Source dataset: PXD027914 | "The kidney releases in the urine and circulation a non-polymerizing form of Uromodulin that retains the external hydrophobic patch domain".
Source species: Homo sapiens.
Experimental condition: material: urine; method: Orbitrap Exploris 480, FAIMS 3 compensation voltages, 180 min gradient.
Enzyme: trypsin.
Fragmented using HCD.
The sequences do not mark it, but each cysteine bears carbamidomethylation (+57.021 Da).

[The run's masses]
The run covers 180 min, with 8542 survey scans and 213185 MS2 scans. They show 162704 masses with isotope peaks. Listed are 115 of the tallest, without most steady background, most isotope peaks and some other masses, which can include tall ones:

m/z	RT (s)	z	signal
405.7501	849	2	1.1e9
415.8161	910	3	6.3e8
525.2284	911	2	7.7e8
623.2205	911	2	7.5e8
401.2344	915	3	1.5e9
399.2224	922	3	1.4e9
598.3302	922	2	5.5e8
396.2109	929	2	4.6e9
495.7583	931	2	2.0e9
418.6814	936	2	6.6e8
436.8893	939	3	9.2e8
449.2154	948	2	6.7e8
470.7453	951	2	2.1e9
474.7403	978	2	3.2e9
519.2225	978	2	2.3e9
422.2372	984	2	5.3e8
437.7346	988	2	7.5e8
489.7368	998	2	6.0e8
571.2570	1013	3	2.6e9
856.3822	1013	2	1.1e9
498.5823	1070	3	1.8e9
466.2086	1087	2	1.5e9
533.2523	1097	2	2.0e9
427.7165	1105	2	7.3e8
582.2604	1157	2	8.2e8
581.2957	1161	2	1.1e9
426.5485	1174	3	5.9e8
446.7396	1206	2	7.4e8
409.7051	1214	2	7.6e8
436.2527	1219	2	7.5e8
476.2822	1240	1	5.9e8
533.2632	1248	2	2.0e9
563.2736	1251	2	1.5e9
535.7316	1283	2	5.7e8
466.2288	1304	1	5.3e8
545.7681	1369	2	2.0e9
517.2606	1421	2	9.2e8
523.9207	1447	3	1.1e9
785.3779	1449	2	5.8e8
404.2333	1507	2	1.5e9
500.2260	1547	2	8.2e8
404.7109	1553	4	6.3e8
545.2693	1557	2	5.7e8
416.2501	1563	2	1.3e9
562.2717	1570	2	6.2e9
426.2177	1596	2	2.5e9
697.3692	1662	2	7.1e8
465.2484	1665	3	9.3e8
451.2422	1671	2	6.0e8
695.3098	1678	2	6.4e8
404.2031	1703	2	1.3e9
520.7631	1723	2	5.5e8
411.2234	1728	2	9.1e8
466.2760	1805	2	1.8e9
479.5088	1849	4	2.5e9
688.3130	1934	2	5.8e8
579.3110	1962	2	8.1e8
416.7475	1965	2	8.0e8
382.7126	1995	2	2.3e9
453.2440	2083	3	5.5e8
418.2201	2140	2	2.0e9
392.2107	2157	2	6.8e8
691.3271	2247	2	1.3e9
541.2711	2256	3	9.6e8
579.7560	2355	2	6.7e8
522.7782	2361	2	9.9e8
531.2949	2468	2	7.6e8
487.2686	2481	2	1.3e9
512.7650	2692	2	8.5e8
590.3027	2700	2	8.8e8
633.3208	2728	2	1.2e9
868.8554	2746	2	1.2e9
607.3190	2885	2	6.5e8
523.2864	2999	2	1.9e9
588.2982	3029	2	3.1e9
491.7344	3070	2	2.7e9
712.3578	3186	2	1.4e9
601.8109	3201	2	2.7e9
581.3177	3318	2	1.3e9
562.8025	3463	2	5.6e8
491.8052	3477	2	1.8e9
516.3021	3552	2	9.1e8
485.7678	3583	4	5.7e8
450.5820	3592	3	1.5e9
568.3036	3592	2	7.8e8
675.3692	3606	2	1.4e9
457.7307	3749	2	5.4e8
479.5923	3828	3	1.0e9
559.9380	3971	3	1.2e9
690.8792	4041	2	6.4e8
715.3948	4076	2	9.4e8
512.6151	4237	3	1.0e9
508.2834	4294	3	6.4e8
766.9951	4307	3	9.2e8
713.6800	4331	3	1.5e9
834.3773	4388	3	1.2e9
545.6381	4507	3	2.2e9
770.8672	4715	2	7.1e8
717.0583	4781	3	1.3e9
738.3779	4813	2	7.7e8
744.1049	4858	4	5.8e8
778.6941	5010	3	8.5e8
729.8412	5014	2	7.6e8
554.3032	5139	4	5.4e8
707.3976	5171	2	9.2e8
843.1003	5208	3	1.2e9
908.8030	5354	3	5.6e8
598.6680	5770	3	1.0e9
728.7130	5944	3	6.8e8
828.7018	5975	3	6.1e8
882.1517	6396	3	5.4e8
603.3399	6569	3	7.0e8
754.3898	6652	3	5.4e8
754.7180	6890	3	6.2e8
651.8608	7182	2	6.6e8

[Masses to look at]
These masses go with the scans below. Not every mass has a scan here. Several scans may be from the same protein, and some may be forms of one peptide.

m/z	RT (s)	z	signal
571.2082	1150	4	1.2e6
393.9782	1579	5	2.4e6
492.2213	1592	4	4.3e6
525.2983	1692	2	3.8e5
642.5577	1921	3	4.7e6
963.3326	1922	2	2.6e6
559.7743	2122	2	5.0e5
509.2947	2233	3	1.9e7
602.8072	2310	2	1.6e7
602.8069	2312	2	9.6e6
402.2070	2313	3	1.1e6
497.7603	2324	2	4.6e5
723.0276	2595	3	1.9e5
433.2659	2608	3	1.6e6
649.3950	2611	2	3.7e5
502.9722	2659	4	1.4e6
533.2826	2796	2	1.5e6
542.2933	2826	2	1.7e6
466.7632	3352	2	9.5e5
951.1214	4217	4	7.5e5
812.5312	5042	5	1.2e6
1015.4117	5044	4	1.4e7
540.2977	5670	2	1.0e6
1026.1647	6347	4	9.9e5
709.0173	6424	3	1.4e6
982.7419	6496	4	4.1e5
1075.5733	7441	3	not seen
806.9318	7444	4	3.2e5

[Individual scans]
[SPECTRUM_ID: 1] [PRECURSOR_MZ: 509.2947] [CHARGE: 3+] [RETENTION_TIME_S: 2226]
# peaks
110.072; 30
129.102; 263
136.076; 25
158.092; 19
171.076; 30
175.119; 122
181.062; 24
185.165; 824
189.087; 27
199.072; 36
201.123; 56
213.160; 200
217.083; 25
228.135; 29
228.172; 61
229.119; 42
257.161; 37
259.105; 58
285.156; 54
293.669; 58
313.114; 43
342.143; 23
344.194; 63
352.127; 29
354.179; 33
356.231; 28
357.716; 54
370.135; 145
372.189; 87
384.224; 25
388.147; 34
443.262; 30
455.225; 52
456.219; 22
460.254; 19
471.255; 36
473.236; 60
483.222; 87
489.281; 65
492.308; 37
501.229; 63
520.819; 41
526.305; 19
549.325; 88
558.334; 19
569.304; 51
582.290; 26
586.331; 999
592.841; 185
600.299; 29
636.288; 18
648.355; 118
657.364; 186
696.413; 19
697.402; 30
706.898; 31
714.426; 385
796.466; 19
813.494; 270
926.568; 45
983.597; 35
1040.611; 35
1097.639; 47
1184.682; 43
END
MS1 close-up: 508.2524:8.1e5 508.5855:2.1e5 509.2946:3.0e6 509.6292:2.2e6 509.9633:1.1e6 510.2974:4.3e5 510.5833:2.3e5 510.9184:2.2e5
Sequence: LVEQLRIEAGIER, probability 0.90
Fragment matches: a2 185.165; b2 213.160; y11(2+) 657.364; y10(2+) 592.841; y1 175.119; y11-H2O(2+) 648.355; y10 1184.682; y12(2+) 706.898; y1-NH3 158.092

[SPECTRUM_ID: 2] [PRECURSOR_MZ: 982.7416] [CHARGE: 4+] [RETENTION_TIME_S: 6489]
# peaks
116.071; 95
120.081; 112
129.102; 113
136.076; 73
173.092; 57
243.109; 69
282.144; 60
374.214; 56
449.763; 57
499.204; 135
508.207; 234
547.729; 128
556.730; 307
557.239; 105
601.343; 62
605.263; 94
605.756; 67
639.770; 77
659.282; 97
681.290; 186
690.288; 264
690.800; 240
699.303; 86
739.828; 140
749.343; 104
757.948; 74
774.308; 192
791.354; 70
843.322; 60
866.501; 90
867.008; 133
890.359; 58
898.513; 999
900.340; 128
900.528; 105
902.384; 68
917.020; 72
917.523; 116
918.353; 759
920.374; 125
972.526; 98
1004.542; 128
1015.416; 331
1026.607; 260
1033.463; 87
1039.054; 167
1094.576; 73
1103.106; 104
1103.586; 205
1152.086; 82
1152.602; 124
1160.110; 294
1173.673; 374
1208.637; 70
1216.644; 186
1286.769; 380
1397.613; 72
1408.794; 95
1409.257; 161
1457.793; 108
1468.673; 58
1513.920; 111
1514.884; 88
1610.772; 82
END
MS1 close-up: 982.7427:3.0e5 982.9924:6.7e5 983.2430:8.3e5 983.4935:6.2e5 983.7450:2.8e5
Sequence: GSGRGEDDSGPPPSTVINQNETFAN[+0.9840]IIFKPTVVQQAR, probability 0.60 or GSGRGEDDSGPPPSTVINQN[+0.9840]ETFANIIFKPTVVQQAR, probability 0.25
The site of the modification is ambiguous.
Fragment matches (best match): y8 898.513; b10 918.353; y11 1286.769; y10 1173.673; b11 1015.416; b12(2+) 556.730; y20(2+) 1160.110; b15-H2O(2+) 690.288; y9 1026.607; b15-NH3(2+) 690.800; b11(2+) 508.207; b8 774.308; y21(2+) 1216.644; y18(2+) 1039.054; b16-H2O(2+) 739.828; b11-H2O(2+) 499.204; b12-H2O(2+) 547.729; b10-H2O 900.340; y16(2+) 917.523; immonium F 120.081; y19(2+) 1103.106; b7 659.282; b13(2+) 605.263; y13 1514.884; b15(2+) 699.303; b14-H2O(2+) 639.770; y13(2+) 757.948; y19-NH3(2+) 1094.576; b15 1397.613; int. NQ 243.109; y5 601.343; b9-H2O 843.322; int. PPS 282.144; a10 890.359; y8(2+) 449.763; y3 374.214

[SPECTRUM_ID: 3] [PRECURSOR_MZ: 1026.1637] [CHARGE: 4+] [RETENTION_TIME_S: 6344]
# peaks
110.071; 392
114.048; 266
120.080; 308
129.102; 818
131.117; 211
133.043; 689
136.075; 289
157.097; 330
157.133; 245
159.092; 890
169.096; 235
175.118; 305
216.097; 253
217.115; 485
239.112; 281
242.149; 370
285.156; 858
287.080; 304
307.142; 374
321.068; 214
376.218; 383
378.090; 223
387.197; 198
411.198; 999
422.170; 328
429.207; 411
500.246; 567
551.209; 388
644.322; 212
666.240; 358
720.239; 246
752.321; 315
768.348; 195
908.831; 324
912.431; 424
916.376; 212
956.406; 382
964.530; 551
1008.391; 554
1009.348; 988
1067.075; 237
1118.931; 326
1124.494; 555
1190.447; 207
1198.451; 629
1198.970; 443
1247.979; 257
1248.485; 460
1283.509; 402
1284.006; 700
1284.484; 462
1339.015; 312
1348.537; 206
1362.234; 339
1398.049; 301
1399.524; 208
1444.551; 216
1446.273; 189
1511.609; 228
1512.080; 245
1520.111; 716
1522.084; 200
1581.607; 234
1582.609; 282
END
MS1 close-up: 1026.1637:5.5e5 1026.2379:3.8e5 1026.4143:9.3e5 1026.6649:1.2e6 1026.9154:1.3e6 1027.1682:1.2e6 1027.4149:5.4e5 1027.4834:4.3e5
Sequence: [+43.0058]-LQSGAWGCCPFTQAVCCEDHIHCCPAGFTCDTQK, probability 0.90
Fragment matches: b4-H2O 411.198; immonium W 159.092; b2 285.156; a1 129.102; y25(2+) 1520.111; y21(2+) isotope 1284.006; immonium C(cam) 133.043; y19(2+) 1198.451; b5 500.246; y10 1124.494; y20(2+) isotope 1248.485; b4 429.207; y21(2+) 1283.509; immonium H 110.071; y3 376.218; y8 956.406; b1 157.097; y6 752.321; y22-NH3(2+) 1339.015; immonium F 120.080; y23(2+) 1398.049; y13 isotope 1582.609; y20(2+) 1247.979; int. QS 216.097; y26(3+) 1067.075; int. PA 169.096; y13 1581.607; y25-NH3(2+) 1511.609; int. GCC 378.090; y12 1444.551; int. CC 321.068; y15(2+) 916.376

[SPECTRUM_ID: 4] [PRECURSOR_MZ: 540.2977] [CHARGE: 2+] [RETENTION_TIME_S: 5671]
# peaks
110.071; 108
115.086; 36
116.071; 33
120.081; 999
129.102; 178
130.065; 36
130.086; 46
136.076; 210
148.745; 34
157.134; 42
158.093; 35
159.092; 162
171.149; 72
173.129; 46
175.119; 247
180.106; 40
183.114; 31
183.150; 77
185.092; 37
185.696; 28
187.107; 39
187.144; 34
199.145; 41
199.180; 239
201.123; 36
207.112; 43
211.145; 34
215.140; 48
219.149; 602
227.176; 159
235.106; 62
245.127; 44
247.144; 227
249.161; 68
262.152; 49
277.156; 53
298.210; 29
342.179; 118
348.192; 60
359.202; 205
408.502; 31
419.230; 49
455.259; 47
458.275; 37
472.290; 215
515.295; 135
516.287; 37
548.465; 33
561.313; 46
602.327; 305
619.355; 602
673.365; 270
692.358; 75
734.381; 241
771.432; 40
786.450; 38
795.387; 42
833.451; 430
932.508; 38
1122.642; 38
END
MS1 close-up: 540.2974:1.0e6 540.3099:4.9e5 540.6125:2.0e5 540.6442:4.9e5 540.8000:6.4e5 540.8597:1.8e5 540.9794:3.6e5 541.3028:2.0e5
Sequence: FVVDFPLSR, probability 0.98
Fragment matches: immonium F 120.081; a2 219.149; y5 619.355; y7 833.451; y5-NH3 602.327; y1 175.119; y6 734.381; b2 247.144; y4 472.290; int. PL-CO 183.150; int. VV-CO 171.149; y2 262.152; y4-NH3 455.259; int. LS-CO 173.129; y2-NH3 245.127; int. VV 199.145; int. LS 201.123; y1-NH3 158.093; int. PL 211.145; int. LS-H2O 183.114

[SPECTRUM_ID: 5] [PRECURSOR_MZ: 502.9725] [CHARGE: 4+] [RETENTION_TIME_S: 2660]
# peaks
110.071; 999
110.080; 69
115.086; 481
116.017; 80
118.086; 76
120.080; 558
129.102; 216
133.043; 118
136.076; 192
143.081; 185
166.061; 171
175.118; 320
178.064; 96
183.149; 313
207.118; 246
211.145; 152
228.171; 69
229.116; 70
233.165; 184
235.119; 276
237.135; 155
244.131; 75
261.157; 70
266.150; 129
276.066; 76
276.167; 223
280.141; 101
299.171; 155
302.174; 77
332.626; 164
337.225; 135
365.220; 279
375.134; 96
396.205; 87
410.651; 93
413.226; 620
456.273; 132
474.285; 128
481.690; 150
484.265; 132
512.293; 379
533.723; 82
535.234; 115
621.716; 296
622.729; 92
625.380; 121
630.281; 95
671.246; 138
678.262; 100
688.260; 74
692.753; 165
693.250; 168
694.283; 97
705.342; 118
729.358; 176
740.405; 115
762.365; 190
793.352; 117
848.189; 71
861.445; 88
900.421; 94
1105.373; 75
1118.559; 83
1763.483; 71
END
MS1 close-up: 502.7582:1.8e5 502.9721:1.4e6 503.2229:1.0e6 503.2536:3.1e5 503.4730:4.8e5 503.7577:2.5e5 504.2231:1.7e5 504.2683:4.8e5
Sequence: [+43.0058]-VHCCPHGAFCDLVHTR, probability 0.85
Fragment matches: immonium H 110.071; y3 413.226; immonium F 120.080; a1 115.086; y4 512.293; y1 175.118; int. PH 235.119; y3(2+) 207.118; y2 276.167; b1 143.081; b11(2+) isotope 693.250; b11(2+) 692.753; int. VH 237.135; b8(2+) 481.690; y5 625.380; y12(2+) 705.342; immonium C(cam) 133.043; y6 740.405; b2 280.141; int. CD 276.066

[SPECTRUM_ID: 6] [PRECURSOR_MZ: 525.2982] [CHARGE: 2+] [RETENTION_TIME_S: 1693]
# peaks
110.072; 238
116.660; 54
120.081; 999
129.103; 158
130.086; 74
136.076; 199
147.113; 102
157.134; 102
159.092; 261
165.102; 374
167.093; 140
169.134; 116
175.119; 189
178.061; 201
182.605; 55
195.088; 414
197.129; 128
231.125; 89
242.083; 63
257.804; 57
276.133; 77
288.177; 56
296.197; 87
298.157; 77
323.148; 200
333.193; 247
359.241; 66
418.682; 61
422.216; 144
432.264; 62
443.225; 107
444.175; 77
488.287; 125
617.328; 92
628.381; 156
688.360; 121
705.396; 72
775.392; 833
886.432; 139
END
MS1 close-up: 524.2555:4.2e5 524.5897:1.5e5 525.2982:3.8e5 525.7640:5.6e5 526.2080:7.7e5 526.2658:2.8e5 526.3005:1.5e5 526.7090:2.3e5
Sequence: GHQVPVVWK, probability 0.99
Fragment matches: b2 195.088; immonium W 159.092; y2 333.193; immonium H 110.072; b3 323.148; y1-H2O 129.103; y5 628.381; b4 422.216; a2 167.093; y1 147.113; int. VPV 296.197; y1-NH3 130.086; y3 432.264

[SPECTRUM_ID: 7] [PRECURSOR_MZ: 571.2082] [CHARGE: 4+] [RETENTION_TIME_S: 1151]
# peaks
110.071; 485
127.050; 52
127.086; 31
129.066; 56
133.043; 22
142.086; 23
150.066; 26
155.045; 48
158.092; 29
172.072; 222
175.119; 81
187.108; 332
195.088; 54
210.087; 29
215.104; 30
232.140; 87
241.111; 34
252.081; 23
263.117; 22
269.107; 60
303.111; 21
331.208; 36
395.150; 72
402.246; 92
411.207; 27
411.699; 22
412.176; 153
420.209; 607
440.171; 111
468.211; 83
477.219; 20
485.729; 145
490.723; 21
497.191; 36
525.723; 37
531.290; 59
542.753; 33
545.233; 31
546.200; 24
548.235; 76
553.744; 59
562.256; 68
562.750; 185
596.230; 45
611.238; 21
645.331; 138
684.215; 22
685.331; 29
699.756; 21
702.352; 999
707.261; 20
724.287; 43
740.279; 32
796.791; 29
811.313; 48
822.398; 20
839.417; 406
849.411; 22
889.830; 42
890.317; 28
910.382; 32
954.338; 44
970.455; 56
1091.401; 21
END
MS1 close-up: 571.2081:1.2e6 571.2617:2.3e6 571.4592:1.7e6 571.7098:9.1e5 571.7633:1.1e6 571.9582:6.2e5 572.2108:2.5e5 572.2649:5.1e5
Sequence: DVECGEGHFCHDN[+0.9840]QTCCR, probability 0.95
Fragment matches: immonium H 110.071; a2 187.108; y1 175.119; y4 596.230; y7 954.338; y5 724.287; y14(2+) 889.830; b2 215.104; y12(2+) 796.791; y1-NH3 158.092; y8(2+) 546.200; immonium C(cam) 133.043; y10(2+) 699.756; y8 1091.401; y5-NH3 707.261

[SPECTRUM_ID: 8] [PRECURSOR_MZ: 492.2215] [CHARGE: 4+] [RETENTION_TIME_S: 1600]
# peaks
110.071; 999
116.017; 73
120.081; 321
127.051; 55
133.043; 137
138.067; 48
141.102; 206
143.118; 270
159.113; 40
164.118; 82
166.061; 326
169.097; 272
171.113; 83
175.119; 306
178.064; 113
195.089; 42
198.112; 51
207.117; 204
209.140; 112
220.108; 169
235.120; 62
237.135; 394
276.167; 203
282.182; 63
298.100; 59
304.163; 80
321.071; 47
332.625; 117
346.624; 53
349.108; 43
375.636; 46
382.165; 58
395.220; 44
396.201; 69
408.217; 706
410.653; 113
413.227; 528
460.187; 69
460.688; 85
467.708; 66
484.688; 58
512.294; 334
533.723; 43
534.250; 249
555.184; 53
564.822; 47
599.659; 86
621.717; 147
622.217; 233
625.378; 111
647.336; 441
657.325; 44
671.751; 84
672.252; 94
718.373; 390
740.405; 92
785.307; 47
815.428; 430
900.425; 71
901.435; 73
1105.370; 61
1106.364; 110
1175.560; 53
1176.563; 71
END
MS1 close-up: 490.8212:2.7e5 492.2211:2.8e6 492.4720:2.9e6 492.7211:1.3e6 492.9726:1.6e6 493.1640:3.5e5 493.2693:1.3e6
Compared with scan 5, this peptide measures about 43.00 Da lighter. The peaks in common include that scan's y1, y2, y3, y3(2+), y4, y5 and y6. Moved by the same mass, divided by the ion's charge: that scan's b2 to 237.135, b8(2+) to 460.187.
Sequence: VHCCPHGAFCDLVHTR, probability 0.99
Fragment matches: immonium H 110.071; y3 413.227; b2 237.135; y4 512.294; immonium F 120.081; y1 175.119; y3(2+) 207.117; y2 276.167; immonium C(cam) 133.043; a2 209.140; y5 625.378; y6 740.405; y10 isotope 1176.563; b8(2+) 460.187; y3-NH3 396.201; int. HCCP 555.184; y10 1175.560; y3-H2O(2+) 198.112; y3-H2O 395.220; b9(2+) 533.723

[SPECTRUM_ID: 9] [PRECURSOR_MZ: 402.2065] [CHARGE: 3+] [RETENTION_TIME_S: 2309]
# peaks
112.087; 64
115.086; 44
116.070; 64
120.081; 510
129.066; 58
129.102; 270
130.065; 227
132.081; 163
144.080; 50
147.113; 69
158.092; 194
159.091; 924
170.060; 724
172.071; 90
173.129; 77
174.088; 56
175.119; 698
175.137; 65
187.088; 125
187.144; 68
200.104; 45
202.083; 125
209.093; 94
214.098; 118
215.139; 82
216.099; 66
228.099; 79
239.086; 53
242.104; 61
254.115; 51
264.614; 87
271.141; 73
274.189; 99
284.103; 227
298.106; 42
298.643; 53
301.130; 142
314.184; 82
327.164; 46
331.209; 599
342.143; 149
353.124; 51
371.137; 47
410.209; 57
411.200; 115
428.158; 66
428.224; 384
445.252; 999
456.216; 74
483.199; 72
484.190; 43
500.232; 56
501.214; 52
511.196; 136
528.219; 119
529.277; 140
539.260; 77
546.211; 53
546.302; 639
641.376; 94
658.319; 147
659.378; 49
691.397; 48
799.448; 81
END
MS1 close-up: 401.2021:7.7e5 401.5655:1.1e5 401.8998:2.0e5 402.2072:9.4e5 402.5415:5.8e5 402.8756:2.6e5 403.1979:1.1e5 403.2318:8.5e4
Sequence: WNSGTLTNGVR, probability 0.99
Fragment matches: y4 445.252; immonium W 159.091; y1 175.119; y5 546.302; y3 331.209; y4-NH3 428.224; b2-NH3 284.103; y1-NH3 158.092; b2 301.130; y5-NH3 529.277; int. NS 202.083; b5-H2O 528.219; y2 274.189; y6-H2O 641.376; int. NG 172.071; int. TL 215.139; y3-NH3 314.184; y8-H2O 799.448; int. NGV 271.141; int. TL-CO 187.144; int. TN 216.099; b4-NH3 428.158; immonium R-NH3 112.087; int. NS-CO 174.088; y6 659.378; b3-NH3 371.137

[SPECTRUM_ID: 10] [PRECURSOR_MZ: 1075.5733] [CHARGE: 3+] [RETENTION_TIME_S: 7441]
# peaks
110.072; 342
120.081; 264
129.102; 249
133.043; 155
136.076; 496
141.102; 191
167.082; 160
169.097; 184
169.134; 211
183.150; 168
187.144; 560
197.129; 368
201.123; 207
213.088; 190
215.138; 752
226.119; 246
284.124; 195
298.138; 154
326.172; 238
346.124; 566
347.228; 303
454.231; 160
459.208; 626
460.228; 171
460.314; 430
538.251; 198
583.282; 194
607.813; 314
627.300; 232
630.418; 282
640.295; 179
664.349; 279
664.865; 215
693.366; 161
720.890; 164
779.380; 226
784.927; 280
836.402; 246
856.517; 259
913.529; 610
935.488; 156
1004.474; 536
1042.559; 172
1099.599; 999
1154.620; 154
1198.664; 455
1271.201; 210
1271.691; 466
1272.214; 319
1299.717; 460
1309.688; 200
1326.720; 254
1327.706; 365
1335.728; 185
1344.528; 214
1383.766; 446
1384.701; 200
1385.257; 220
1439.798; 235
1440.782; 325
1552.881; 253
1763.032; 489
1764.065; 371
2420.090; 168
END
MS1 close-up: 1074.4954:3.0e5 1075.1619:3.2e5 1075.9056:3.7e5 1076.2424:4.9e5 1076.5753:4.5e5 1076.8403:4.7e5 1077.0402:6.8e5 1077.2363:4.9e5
Sequence: LTEDPAGPSQN[+0.9840]LTHPLLLQVGEGPEAVLTVK, probability 0.70 or LTEDPAGPSQ[+0.9840]NLTHPLLLQVGEGPEAVLTVK, probability 0.20
Fragment matches (best match): y11 1099.599; b2 215.138; b4 459.208; y9 913.529; int. TED 346.124; a2 187.144; y17 1763.032; y25(2+) 1299.717; y12 1198.664; y27(2+) 1383.766; y4 460.314; b2-H2O 197.129; immonium H 110.072; y3 347.228; y6 630.418; y8 856.517; y13 1326.720; y15 1552.881; y1-H2O 129.102; int. PAG 226.119; b3-H2O 326.172; y14 1439.798; b6 627.300; y24(2+) 1271.201; int. TV 201.123; y13-NH3 1309.688; b5-H2O 538.251; int. DPA 284.124; int. PA-CO 141.102; int. DP 213.088; int. PA 169.097; y10 1042.559; int. PEA 298.138

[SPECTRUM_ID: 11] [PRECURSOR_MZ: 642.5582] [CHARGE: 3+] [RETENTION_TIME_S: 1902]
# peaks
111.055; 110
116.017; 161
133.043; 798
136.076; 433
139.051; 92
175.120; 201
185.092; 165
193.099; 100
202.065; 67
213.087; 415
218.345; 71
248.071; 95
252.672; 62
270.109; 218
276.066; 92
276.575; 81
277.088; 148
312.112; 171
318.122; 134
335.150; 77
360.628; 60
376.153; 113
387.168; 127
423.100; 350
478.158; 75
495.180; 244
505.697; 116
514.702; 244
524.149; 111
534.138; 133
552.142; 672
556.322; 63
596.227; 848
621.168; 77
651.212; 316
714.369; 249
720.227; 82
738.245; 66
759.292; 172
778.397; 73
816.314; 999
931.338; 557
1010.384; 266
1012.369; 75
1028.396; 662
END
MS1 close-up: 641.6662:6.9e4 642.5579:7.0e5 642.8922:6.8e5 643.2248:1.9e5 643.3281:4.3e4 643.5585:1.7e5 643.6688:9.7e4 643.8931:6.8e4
Sequence: CDM[+15.9949]EVSCPDGYTCCR, probability 0.99
Fragment matches: y6 816.314; y4 596.227; a1 133.043; b4 552.142; y8 1028.396; y7 931.338; immonium Y 136.076; int. PD 213.087; b3 423.100; b5 651.212; y8-H2O 1010.384; y3 495.180; y8(2+) 514.702; int. PDG 270.109; y1 175.120; y5 759.292; int. PD-CO 185.092; int. M[+15.9949]E 277.088; y2-NH3 318.122; b4-H2O 534.138; y8-H2O(2+) 505.697; int. M[+15.9949]EV 376.153; a4 524.149; a2 248.071; b2 276.066; b6-H2O 720.227; y2 335.150; y3-NH3 478.158; b6 738.245

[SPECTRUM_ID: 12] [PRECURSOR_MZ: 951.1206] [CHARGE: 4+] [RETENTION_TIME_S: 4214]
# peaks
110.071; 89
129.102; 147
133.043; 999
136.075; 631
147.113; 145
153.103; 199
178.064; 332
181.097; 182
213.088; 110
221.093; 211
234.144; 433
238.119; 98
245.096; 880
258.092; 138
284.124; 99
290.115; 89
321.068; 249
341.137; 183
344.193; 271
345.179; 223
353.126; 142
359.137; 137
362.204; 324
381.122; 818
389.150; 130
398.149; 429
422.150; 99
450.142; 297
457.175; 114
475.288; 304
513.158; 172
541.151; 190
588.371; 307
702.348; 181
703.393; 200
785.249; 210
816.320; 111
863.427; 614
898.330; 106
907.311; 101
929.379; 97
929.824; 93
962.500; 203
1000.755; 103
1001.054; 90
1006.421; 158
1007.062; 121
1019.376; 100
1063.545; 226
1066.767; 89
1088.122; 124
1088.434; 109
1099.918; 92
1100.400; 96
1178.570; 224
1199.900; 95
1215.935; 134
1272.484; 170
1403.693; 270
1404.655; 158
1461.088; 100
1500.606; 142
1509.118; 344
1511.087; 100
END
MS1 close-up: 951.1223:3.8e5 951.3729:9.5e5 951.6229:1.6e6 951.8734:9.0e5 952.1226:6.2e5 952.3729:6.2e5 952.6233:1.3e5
Sequence: YGCCPM[+15.9949]PN[+0.9840]ATCCSDHLHCCPQDTVCDLIQSK, probability 0.95
Fragment matches: immonium C(cam) 133.043; int. PM[+15.9949] 245.096; b3 381.122; immonium Y 136.075; y7 863.427; y2 234.144; y25(2+) 1509.118; y3 362.204; y5 588.371; y4 475.288; y3-H2O 344.193; y12 1403.693; int. CC 321.068; y9 1063.545; y10 1178.570; y3-NH3 345.179; b2 221.093; b6 785.249; y8 962.500; y6 703.393; b4 541.151; y12(2+) 702.348; a4 513.158; y25(3+) 1006.421; y1-H2O 129.102; y1 147.113; a3 353.126; y25-NH3(2+) 1500.606; int. CP 258.092; int. CDL 389.150; int. PM[+15.9949]PN[+0.9840] 457.175; int. PN[+0.9840] 213.088; int. PN[+0.9840]A 284.124; b19(2+) 1199.900; immonium H 110.071

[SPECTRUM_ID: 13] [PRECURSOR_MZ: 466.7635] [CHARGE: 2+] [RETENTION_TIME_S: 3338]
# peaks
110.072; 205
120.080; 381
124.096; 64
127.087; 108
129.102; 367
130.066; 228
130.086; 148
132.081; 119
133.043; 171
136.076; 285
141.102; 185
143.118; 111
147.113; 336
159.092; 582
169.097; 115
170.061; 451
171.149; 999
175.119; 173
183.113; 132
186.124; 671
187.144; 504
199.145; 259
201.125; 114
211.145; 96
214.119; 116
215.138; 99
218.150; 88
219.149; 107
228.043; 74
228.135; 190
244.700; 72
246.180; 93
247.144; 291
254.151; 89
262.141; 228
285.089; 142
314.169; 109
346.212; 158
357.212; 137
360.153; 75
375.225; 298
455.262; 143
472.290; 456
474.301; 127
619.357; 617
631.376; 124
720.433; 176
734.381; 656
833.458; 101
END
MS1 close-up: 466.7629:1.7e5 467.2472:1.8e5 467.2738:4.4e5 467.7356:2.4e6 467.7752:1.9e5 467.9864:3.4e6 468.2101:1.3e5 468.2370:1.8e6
Compared with scan 4, the neutral mass is about 147.07 Da lighter. The peaks in common include that scan's y1, y4, y5, y6 and y7.
Sequence: VVDFPLSR, probability 0.99
Fragment matches: a2 171.149; y6 734.381; y5 619.357; y4 472.290; immonium F 120.080; b2 199.145; y4-NH3(2+) 228.135; y1 175.119; y4-NH3 455.262; b3 314.169; y7 833.458

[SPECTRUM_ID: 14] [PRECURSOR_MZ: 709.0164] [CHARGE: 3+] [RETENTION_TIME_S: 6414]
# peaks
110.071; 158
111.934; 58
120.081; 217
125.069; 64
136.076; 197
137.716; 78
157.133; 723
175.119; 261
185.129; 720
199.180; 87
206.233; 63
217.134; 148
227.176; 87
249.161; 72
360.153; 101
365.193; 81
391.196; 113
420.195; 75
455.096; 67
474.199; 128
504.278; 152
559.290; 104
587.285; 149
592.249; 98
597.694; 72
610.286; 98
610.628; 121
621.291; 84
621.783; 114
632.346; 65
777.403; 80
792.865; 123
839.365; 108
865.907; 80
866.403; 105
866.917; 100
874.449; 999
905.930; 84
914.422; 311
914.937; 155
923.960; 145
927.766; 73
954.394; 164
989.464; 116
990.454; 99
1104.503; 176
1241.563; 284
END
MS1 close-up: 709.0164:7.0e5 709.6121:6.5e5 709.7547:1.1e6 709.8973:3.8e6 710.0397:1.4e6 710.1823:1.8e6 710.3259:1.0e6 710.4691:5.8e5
Sequence: ALLPFDNLHDDPCLLTN[+0.9840]R, probability 0.98
Fragment matches: y7 874.449; a2 157.133; b2 185.129; y15(2+) 914.422; y10 1241.563; y1 175.119; immonium F 120.081; y9 1104.503; immonium H 110.071; y4 504.278; int. PFDNL 587.285; int. PFDN 474.199; y8 989.464; y3 391.196; y14(2+) isotope 866.403; int. LL 227.176; int. LL-CO 199.180; y10(2+) 621.291; int. NLH 365.193; y14(2+) 865.907; y6 777.403

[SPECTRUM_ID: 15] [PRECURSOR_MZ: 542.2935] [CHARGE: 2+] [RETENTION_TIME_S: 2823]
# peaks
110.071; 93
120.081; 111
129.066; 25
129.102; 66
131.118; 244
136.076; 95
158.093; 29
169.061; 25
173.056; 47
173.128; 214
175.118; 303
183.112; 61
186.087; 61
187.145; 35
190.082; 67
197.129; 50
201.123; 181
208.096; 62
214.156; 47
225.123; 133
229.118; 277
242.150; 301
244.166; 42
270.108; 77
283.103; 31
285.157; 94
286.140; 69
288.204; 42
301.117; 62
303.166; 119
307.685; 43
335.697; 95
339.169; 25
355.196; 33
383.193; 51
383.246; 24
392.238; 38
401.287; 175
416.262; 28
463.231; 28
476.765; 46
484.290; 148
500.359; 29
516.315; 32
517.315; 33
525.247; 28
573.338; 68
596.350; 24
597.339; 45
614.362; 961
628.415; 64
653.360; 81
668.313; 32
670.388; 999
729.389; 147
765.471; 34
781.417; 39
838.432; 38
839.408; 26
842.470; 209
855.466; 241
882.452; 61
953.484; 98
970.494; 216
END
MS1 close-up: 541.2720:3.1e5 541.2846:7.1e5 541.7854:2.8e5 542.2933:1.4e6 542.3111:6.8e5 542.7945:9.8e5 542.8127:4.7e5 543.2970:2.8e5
Sequence: IDGQPGDILR, probability 0.99
Fragment matches: y6 670.388; y1 175.118; b2 229.118; y8 855.466; y9 970.494; a2 201.123; y3 401.287; y6(2+) 335.697; y6-NH3 653.360; int. PGD 270.108; b3 286.140; y5 573.338; int. GQ 186.087; int. PGDI 383.193; int. DG 173.056; y2 288.204; y7-NH3 781.417; y4 516.315; y1-NH3 158.093

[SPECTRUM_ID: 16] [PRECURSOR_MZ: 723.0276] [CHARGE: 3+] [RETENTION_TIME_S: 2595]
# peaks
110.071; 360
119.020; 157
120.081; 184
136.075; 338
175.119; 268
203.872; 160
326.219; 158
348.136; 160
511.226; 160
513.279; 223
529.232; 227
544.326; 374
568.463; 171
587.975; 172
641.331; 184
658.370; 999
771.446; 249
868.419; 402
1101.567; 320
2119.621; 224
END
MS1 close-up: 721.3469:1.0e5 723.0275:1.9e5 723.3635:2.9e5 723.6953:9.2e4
Sequence: VYIHHMSPTGGTDINGALQR, probability 0.90
Fragment matches: y6 658.370; b7 868.419; y5 544.326; immonium H 110.071; immonium Y 136.075; y11 1101.567; y1 175.119; y7 771.446; b4 513.279; y6-NH3 641.331

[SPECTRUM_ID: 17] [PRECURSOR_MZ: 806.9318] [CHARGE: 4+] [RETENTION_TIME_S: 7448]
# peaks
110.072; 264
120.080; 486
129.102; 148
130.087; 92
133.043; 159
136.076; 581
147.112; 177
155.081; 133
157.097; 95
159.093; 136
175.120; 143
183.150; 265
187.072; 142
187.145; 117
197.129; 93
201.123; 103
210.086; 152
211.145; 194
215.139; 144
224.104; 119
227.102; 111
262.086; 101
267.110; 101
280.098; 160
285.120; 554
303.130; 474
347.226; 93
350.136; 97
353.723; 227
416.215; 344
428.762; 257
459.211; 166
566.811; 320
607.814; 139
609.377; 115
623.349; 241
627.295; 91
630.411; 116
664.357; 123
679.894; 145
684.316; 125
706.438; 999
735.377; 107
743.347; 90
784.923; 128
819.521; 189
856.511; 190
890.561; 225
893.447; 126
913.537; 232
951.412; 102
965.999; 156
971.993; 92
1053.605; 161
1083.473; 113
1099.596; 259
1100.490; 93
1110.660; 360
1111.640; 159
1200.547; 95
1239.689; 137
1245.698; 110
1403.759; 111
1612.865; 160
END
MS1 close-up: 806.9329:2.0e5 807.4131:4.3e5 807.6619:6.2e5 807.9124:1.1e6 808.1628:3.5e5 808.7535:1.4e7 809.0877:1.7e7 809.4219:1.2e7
Sequence: LTEDPAGPSQN[+0.9840]LTHPLLLQVGEGPEAVLTVK, probability 0.65 or LTEDPAGPSQ[+0.9840]NLTHPLLLQVGEGPEAVLTVK, probability 0.15 or LTEDPAGPSQNLTHPLLLQ[+0.9840]VGEGPEAVLTVK, probability 0.10
Fragment matches (best match): immonium H 110.072; y11 1099.596; y8(2+) 428.762; y9 913.537; y8 856.511; y1 147.112; b4 459.211; y1-H2O 129.102; b2 215.139; b17(2+) 893.447; b7 684.316; a2 187.145; y6 630.411; b2-H2O 197.129; y3 347.226; y1-NH3 130.087; b6 627.295

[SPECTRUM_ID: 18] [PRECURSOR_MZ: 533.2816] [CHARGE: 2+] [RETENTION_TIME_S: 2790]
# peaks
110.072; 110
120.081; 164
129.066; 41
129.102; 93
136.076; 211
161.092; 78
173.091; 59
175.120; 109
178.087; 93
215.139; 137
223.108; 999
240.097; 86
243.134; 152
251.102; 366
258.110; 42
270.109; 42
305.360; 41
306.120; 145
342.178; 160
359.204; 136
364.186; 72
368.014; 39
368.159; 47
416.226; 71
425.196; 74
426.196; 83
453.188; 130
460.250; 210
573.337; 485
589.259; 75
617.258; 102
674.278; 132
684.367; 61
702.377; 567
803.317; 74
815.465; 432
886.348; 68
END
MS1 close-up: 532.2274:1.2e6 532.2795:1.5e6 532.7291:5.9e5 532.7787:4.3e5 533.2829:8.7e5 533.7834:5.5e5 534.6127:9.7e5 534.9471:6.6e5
Sequence: SYLEITPSR, probability 0.99
Fragment matches: a2 223.108; y6 702.377; y5 573.337; y7 815.465; b2 251.102; immonium Y 136.076; y4 460.250; y3-NH3 342.178; int. LE 243.134; int. IT 215.139; y3 359.204; y1 175.120; b3 364.186; y6-H2O 684.367

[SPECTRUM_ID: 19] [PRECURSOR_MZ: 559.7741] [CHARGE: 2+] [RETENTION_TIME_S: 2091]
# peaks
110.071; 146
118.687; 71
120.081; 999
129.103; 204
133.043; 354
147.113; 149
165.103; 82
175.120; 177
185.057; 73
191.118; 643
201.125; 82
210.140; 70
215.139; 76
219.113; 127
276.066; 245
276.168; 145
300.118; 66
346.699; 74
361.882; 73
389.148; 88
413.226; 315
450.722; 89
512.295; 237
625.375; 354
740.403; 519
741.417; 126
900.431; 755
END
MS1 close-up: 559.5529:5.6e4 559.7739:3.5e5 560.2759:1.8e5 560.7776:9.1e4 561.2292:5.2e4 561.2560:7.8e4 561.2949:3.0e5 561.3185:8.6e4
Relative to scan 8, the neutral mass is about 847.32 Da lighter. The peaks in common include scan 8's y1, y2, y3, y4, y5 and y6.
Sequence: AFCDLVHTR, probability 0.99
Fragment matches: immonium F 120.081; y7 900.431; a2 191.118; y6 740.403; immonium C(cam) 133.043; y5 625.375; y3 413.226; int. CD 276.066; y4 512.295; y1 175.120; immonium H 110.071; y2 276.168; b2 219.113; y7(2+) 450.722; int. CDL 389.148

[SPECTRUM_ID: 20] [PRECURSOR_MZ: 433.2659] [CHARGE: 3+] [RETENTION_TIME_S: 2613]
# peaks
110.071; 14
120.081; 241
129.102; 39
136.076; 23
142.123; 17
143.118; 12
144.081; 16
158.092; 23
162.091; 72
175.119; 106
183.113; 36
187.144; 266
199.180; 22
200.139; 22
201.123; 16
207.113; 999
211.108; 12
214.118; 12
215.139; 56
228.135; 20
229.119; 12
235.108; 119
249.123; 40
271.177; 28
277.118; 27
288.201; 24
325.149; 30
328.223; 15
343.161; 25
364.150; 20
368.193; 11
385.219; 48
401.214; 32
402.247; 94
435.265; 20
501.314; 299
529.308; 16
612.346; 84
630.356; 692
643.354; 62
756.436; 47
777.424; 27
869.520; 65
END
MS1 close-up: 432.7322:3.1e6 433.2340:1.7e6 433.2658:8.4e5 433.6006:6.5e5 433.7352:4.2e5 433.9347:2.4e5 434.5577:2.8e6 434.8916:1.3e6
Sequence: TITILINKPER, probability 0.99
Fragment matches: a2 187.144; y1 175.119; y7 869.520; y5 643.354; b2 215.139; y6 756.436; y3 401.214; y1-NH3 158.092; y7(2+) 435.265; y4 529.308
Looks chimeric with: SFEVNLR (2+, m/z 432.73): b2 235.108; y2 288.201; b3 364.150; y3 402.247; y4 501.314; y5 630.356; y6 777.424

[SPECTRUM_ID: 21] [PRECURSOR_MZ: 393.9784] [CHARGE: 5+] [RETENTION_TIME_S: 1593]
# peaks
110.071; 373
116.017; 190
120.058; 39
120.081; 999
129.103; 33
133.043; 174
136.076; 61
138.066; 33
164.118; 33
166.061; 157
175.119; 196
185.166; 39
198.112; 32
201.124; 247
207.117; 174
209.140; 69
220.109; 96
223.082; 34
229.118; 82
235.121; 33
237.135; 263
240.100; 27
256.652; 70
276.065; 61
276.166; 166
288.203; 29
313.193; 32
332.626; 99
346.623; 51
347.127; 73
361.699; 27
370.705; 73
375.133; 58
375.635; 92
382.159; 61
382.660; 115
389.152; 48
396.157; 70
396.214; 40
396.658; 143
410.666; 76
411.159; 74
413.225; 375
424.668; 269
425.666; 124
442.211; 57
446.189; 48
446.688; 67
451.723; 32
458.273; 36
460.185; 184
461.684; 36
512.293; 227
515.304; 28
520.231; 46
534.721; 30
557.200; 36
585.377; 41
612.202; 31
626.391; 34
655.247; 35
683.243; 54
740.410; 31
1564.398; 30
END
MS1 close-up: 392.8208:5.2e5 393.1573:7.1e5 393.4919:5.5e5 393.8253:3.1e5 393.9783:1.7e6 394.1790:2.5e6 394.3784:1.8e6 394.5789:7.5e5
Same neutral mass as scan 8, in a different charge state and at about the same time. Shared peaks include scan 8's b2, b8(2+), y1, y2, y3, y3(2+), y4 and y6.
Sequence: VHCCPHGAFCDLVHTR, probability 0.99
Fragment matches: immonium F 120.081; y3 413.225; immonium H 110.071; b7(2+) 424.668; b2 237.135; int. DL-CO 201.124; y4 512.293; y1 175.119; b8(2+) 460.185; immonium C(cam) 133.043; y3(2+) 207.117; y2 276.166; int. DL 229.118; y6(2+) 370.705; y4(2+) 256.652; b6(2+) 396.157; a2 209.140; int. CD 276.065; y7-NH3(2+) 442.211; int. CDL 389.152; b4 557.200; int. PH 235.121; y5(2+) 313.193; y3-H2O(2+) 198.112; y6 740.410; y6-H2O(2+) 361.699

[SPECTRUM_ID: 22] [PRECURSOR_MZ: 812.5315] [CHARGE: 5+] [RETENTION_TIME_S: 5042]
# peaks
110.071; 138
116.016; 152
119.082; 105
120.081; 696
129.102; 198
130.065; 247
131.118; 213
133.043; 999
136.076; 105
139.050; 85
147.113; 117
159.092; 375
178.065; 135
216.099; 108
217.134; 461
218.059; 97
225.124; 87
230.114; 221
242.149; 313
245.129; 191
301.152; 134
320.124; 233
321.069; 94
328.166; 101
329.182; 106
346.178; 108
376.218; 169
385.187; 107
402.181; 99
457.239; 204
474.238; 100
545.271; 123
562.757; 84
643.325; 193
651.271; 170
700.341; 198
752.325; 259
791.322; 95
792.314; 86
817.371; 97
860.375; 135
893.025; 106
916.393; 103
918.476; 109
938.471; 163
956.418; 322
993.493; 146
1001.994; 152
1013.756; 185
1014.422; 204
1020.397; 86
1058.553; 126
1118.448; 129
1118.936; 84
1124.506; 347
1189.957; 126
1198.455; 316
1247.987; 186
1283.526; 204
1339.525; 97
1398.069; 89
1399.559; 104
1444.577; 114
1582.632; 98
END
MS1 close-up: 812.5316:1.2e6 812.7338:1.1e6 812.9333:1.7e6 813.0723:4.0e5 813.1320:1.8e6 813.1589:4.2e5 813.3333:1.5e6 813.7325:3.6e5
Relative to scan 3, this peptide measures about 43.00 Da lighter. Recurring here: scan 3's y8, y10, y12, y15(2+), y19(2+), y20(2+), y21(2+) and y23(2+). Moved by the same mass: scan 3's b2 to 242.149, b5 to 457.239.
Sequence: LQSGAWGCCPFTQAVCCEDHIHCCPAGFTCDTQK, probability 0.99
Fragment matches: immonium C(cam) 133.043; immonium F 120.081; int. PF-CO 217.134; immonium W 159.092; y10 1124.506; y8 956.418; y19(2+) 1198.455; b2 242.149; y6 752.325; int. TQ 230.114; b5 457.239; y21(2+) 1283.526; y1-H2O 129.102; b7 700.341; b6 643.325; int. PF 245.129; y20(2+) 1247.987; y25(3+) 1013.756; y5 651.271; y3 376.218; immonium H 110.071; b8 860.375; int. TQA 301.152; y18(2+) 1118.448; y19-NH3(2+) 1189.957; int. PFTQA 545.271; y1 147.113; y12 1444.577; int. PFT 346.178; int. QS 216.099; b3 329.182; y15(2+) 916.393; int. PFT-H2O 328.166; int. PFTQ 474.238; int. SGAW 402.181; int. GC 218.059; y13(2+) 791.322; int. CC 321.069; y23(2+) 1398.069; b2-NH3 225.124; b9 1020.397; y10(2+) 562.757

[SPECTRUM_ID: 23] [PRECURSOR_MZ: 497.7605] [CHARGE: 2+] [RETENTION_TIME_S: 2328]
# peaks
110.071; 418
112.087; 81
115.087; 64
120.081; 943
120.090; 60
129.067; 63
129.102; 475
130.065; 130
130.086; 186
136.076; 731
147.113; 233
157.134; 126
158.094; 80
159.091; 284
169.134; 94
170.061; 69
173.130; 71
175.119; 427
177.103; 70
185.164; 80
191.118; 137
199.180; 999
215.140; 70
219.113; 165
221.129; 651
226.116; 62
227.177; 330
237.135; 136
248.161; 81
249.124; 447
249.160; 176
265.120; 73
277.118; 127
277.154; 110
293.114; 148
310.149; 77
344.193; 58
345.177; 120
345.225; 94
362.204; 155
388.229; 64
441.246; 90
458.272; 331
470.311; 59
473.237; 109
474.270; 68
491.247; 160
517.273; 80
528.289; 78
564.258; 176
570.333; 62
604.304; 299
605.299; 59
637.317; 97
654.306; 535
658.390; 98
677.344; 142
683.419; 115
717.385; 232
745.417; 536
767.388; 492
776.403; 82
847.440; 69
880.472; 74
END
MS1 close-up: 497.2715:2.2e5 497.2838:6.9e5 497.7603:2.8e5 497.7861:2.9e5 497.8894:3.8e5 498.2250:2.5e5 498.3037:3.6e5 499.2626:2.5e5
Sequence: FAVLASCAR, probability 0.80
Fragment matches: immonium F 120.081; y1 175.119; y5 564.258; b2 219.113; y6 677.344; a2 191.118; y7 776.403; immonium R-NH3 112.087; y1-NH3 158.094; y8 847.440

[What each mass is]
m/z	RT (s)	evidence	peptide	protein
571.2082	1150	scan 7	DVECGEGHFCHDN[+0.9840]QTCCR	GRN
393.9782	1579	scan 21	VHCCPHGAFCDLVHTR	GRN
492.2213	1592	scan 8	VHCCPHGAFCDLVHTR	GRN
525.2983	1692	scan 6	GHQVPVVWK	ITIH5
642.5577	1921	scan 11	CDM[+15.9949]EVSCPDGYTCCR	GRN
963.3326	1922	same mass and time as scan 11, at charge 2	CDM[+15.9949]EVSCPDGYTCCR	GRN
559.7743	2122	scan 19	AFCDLVHTR	GRN
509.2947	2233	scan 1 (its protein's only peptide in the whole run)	LVEQLRIEAGIER	GNG7 (rests on one peptide)
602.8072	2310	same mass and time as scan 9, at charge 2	WNSGTLTNGVR	-
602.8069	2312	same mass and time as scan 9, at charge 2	WNSGTLTNGVR	-
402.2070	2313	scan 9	WNSGTLTNGVR	-
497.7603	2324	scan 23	FAVLASCAR (uncertain)	SHPK, if the peptide is right
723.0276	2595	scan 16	VYIHHMSPTGGTDINGALQR	ITIH5
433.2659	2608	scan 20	TITILINKPER	ITIH5
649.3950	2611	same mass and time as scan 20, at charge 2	TITILINKPER	ITIH5
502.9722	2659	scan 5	[+43.0058]-VHCCPHGAFCDLVHTR	GRN
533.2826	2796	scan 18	SYLEITPSR	ITIH5
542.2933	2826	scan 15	IDGQPGDILR	ITIH5
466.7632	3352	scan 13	VVDFPLSR	ITIH5
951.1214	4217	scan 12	YGCCPM[+15.9949]PN[+0.9840]ATCCSDHLHCCPQDTVCDLIQSK	GRN
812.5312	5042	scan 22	LQSGAWGCCPFTQAVCCEDHIHCCPAGFTCDTQK	GRN
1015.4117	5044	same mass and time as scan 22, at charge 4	LQSGAWGCCPFTQAVCCEDHIHCCPAGFTCDTQK	GRN
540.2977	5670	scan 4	FVVDFPLSR	ITIH5
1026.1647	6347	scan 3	[+43.0058]-LQSGAWGCCPFTQAVCCEDHIHCCPAGFTCDTQK	GRN
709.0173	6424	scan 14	ALLPFDNLHDDPCLLTN[+0.9840]R	MPO (or a close relative)
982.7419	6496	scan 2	GSGRGEDDSGPPPSTVINQNETFAN[+0.9840]IIFKPTVVQQAR (site uncertain)	ITIH5
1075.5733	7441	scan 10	LTEDPAGPSQN[+0.9840]LTHPLLLQVGEGPEAVLTVK (uncertain)	ITIH5
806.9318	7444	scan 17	LTEDPAGPSQN[+0.9840]LTHPLLLQVGEGPEAVLTVK (uncertain)	ITIH5

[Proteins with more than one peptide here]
- Scans 2, 4, 6, 10, 13, 15, 16, 17, 18 and 20: 9 peptides of Inter-alpha-trypsin inhibitor heavy chain H5 (ITIH5, Q86UX2). These scans cover residues 212-248, 360-379, 684-692, 699-708, 743-762 and 852-891 of its 942 residues.
- Scans 3, 5, 7, 8, 11, 12, 19, 21 and 22: 6 peptides of Progranulin (GRN, P28799). These scans cover residues 162-177, 229-259, 284-332 and 518-535 of its 593 residues.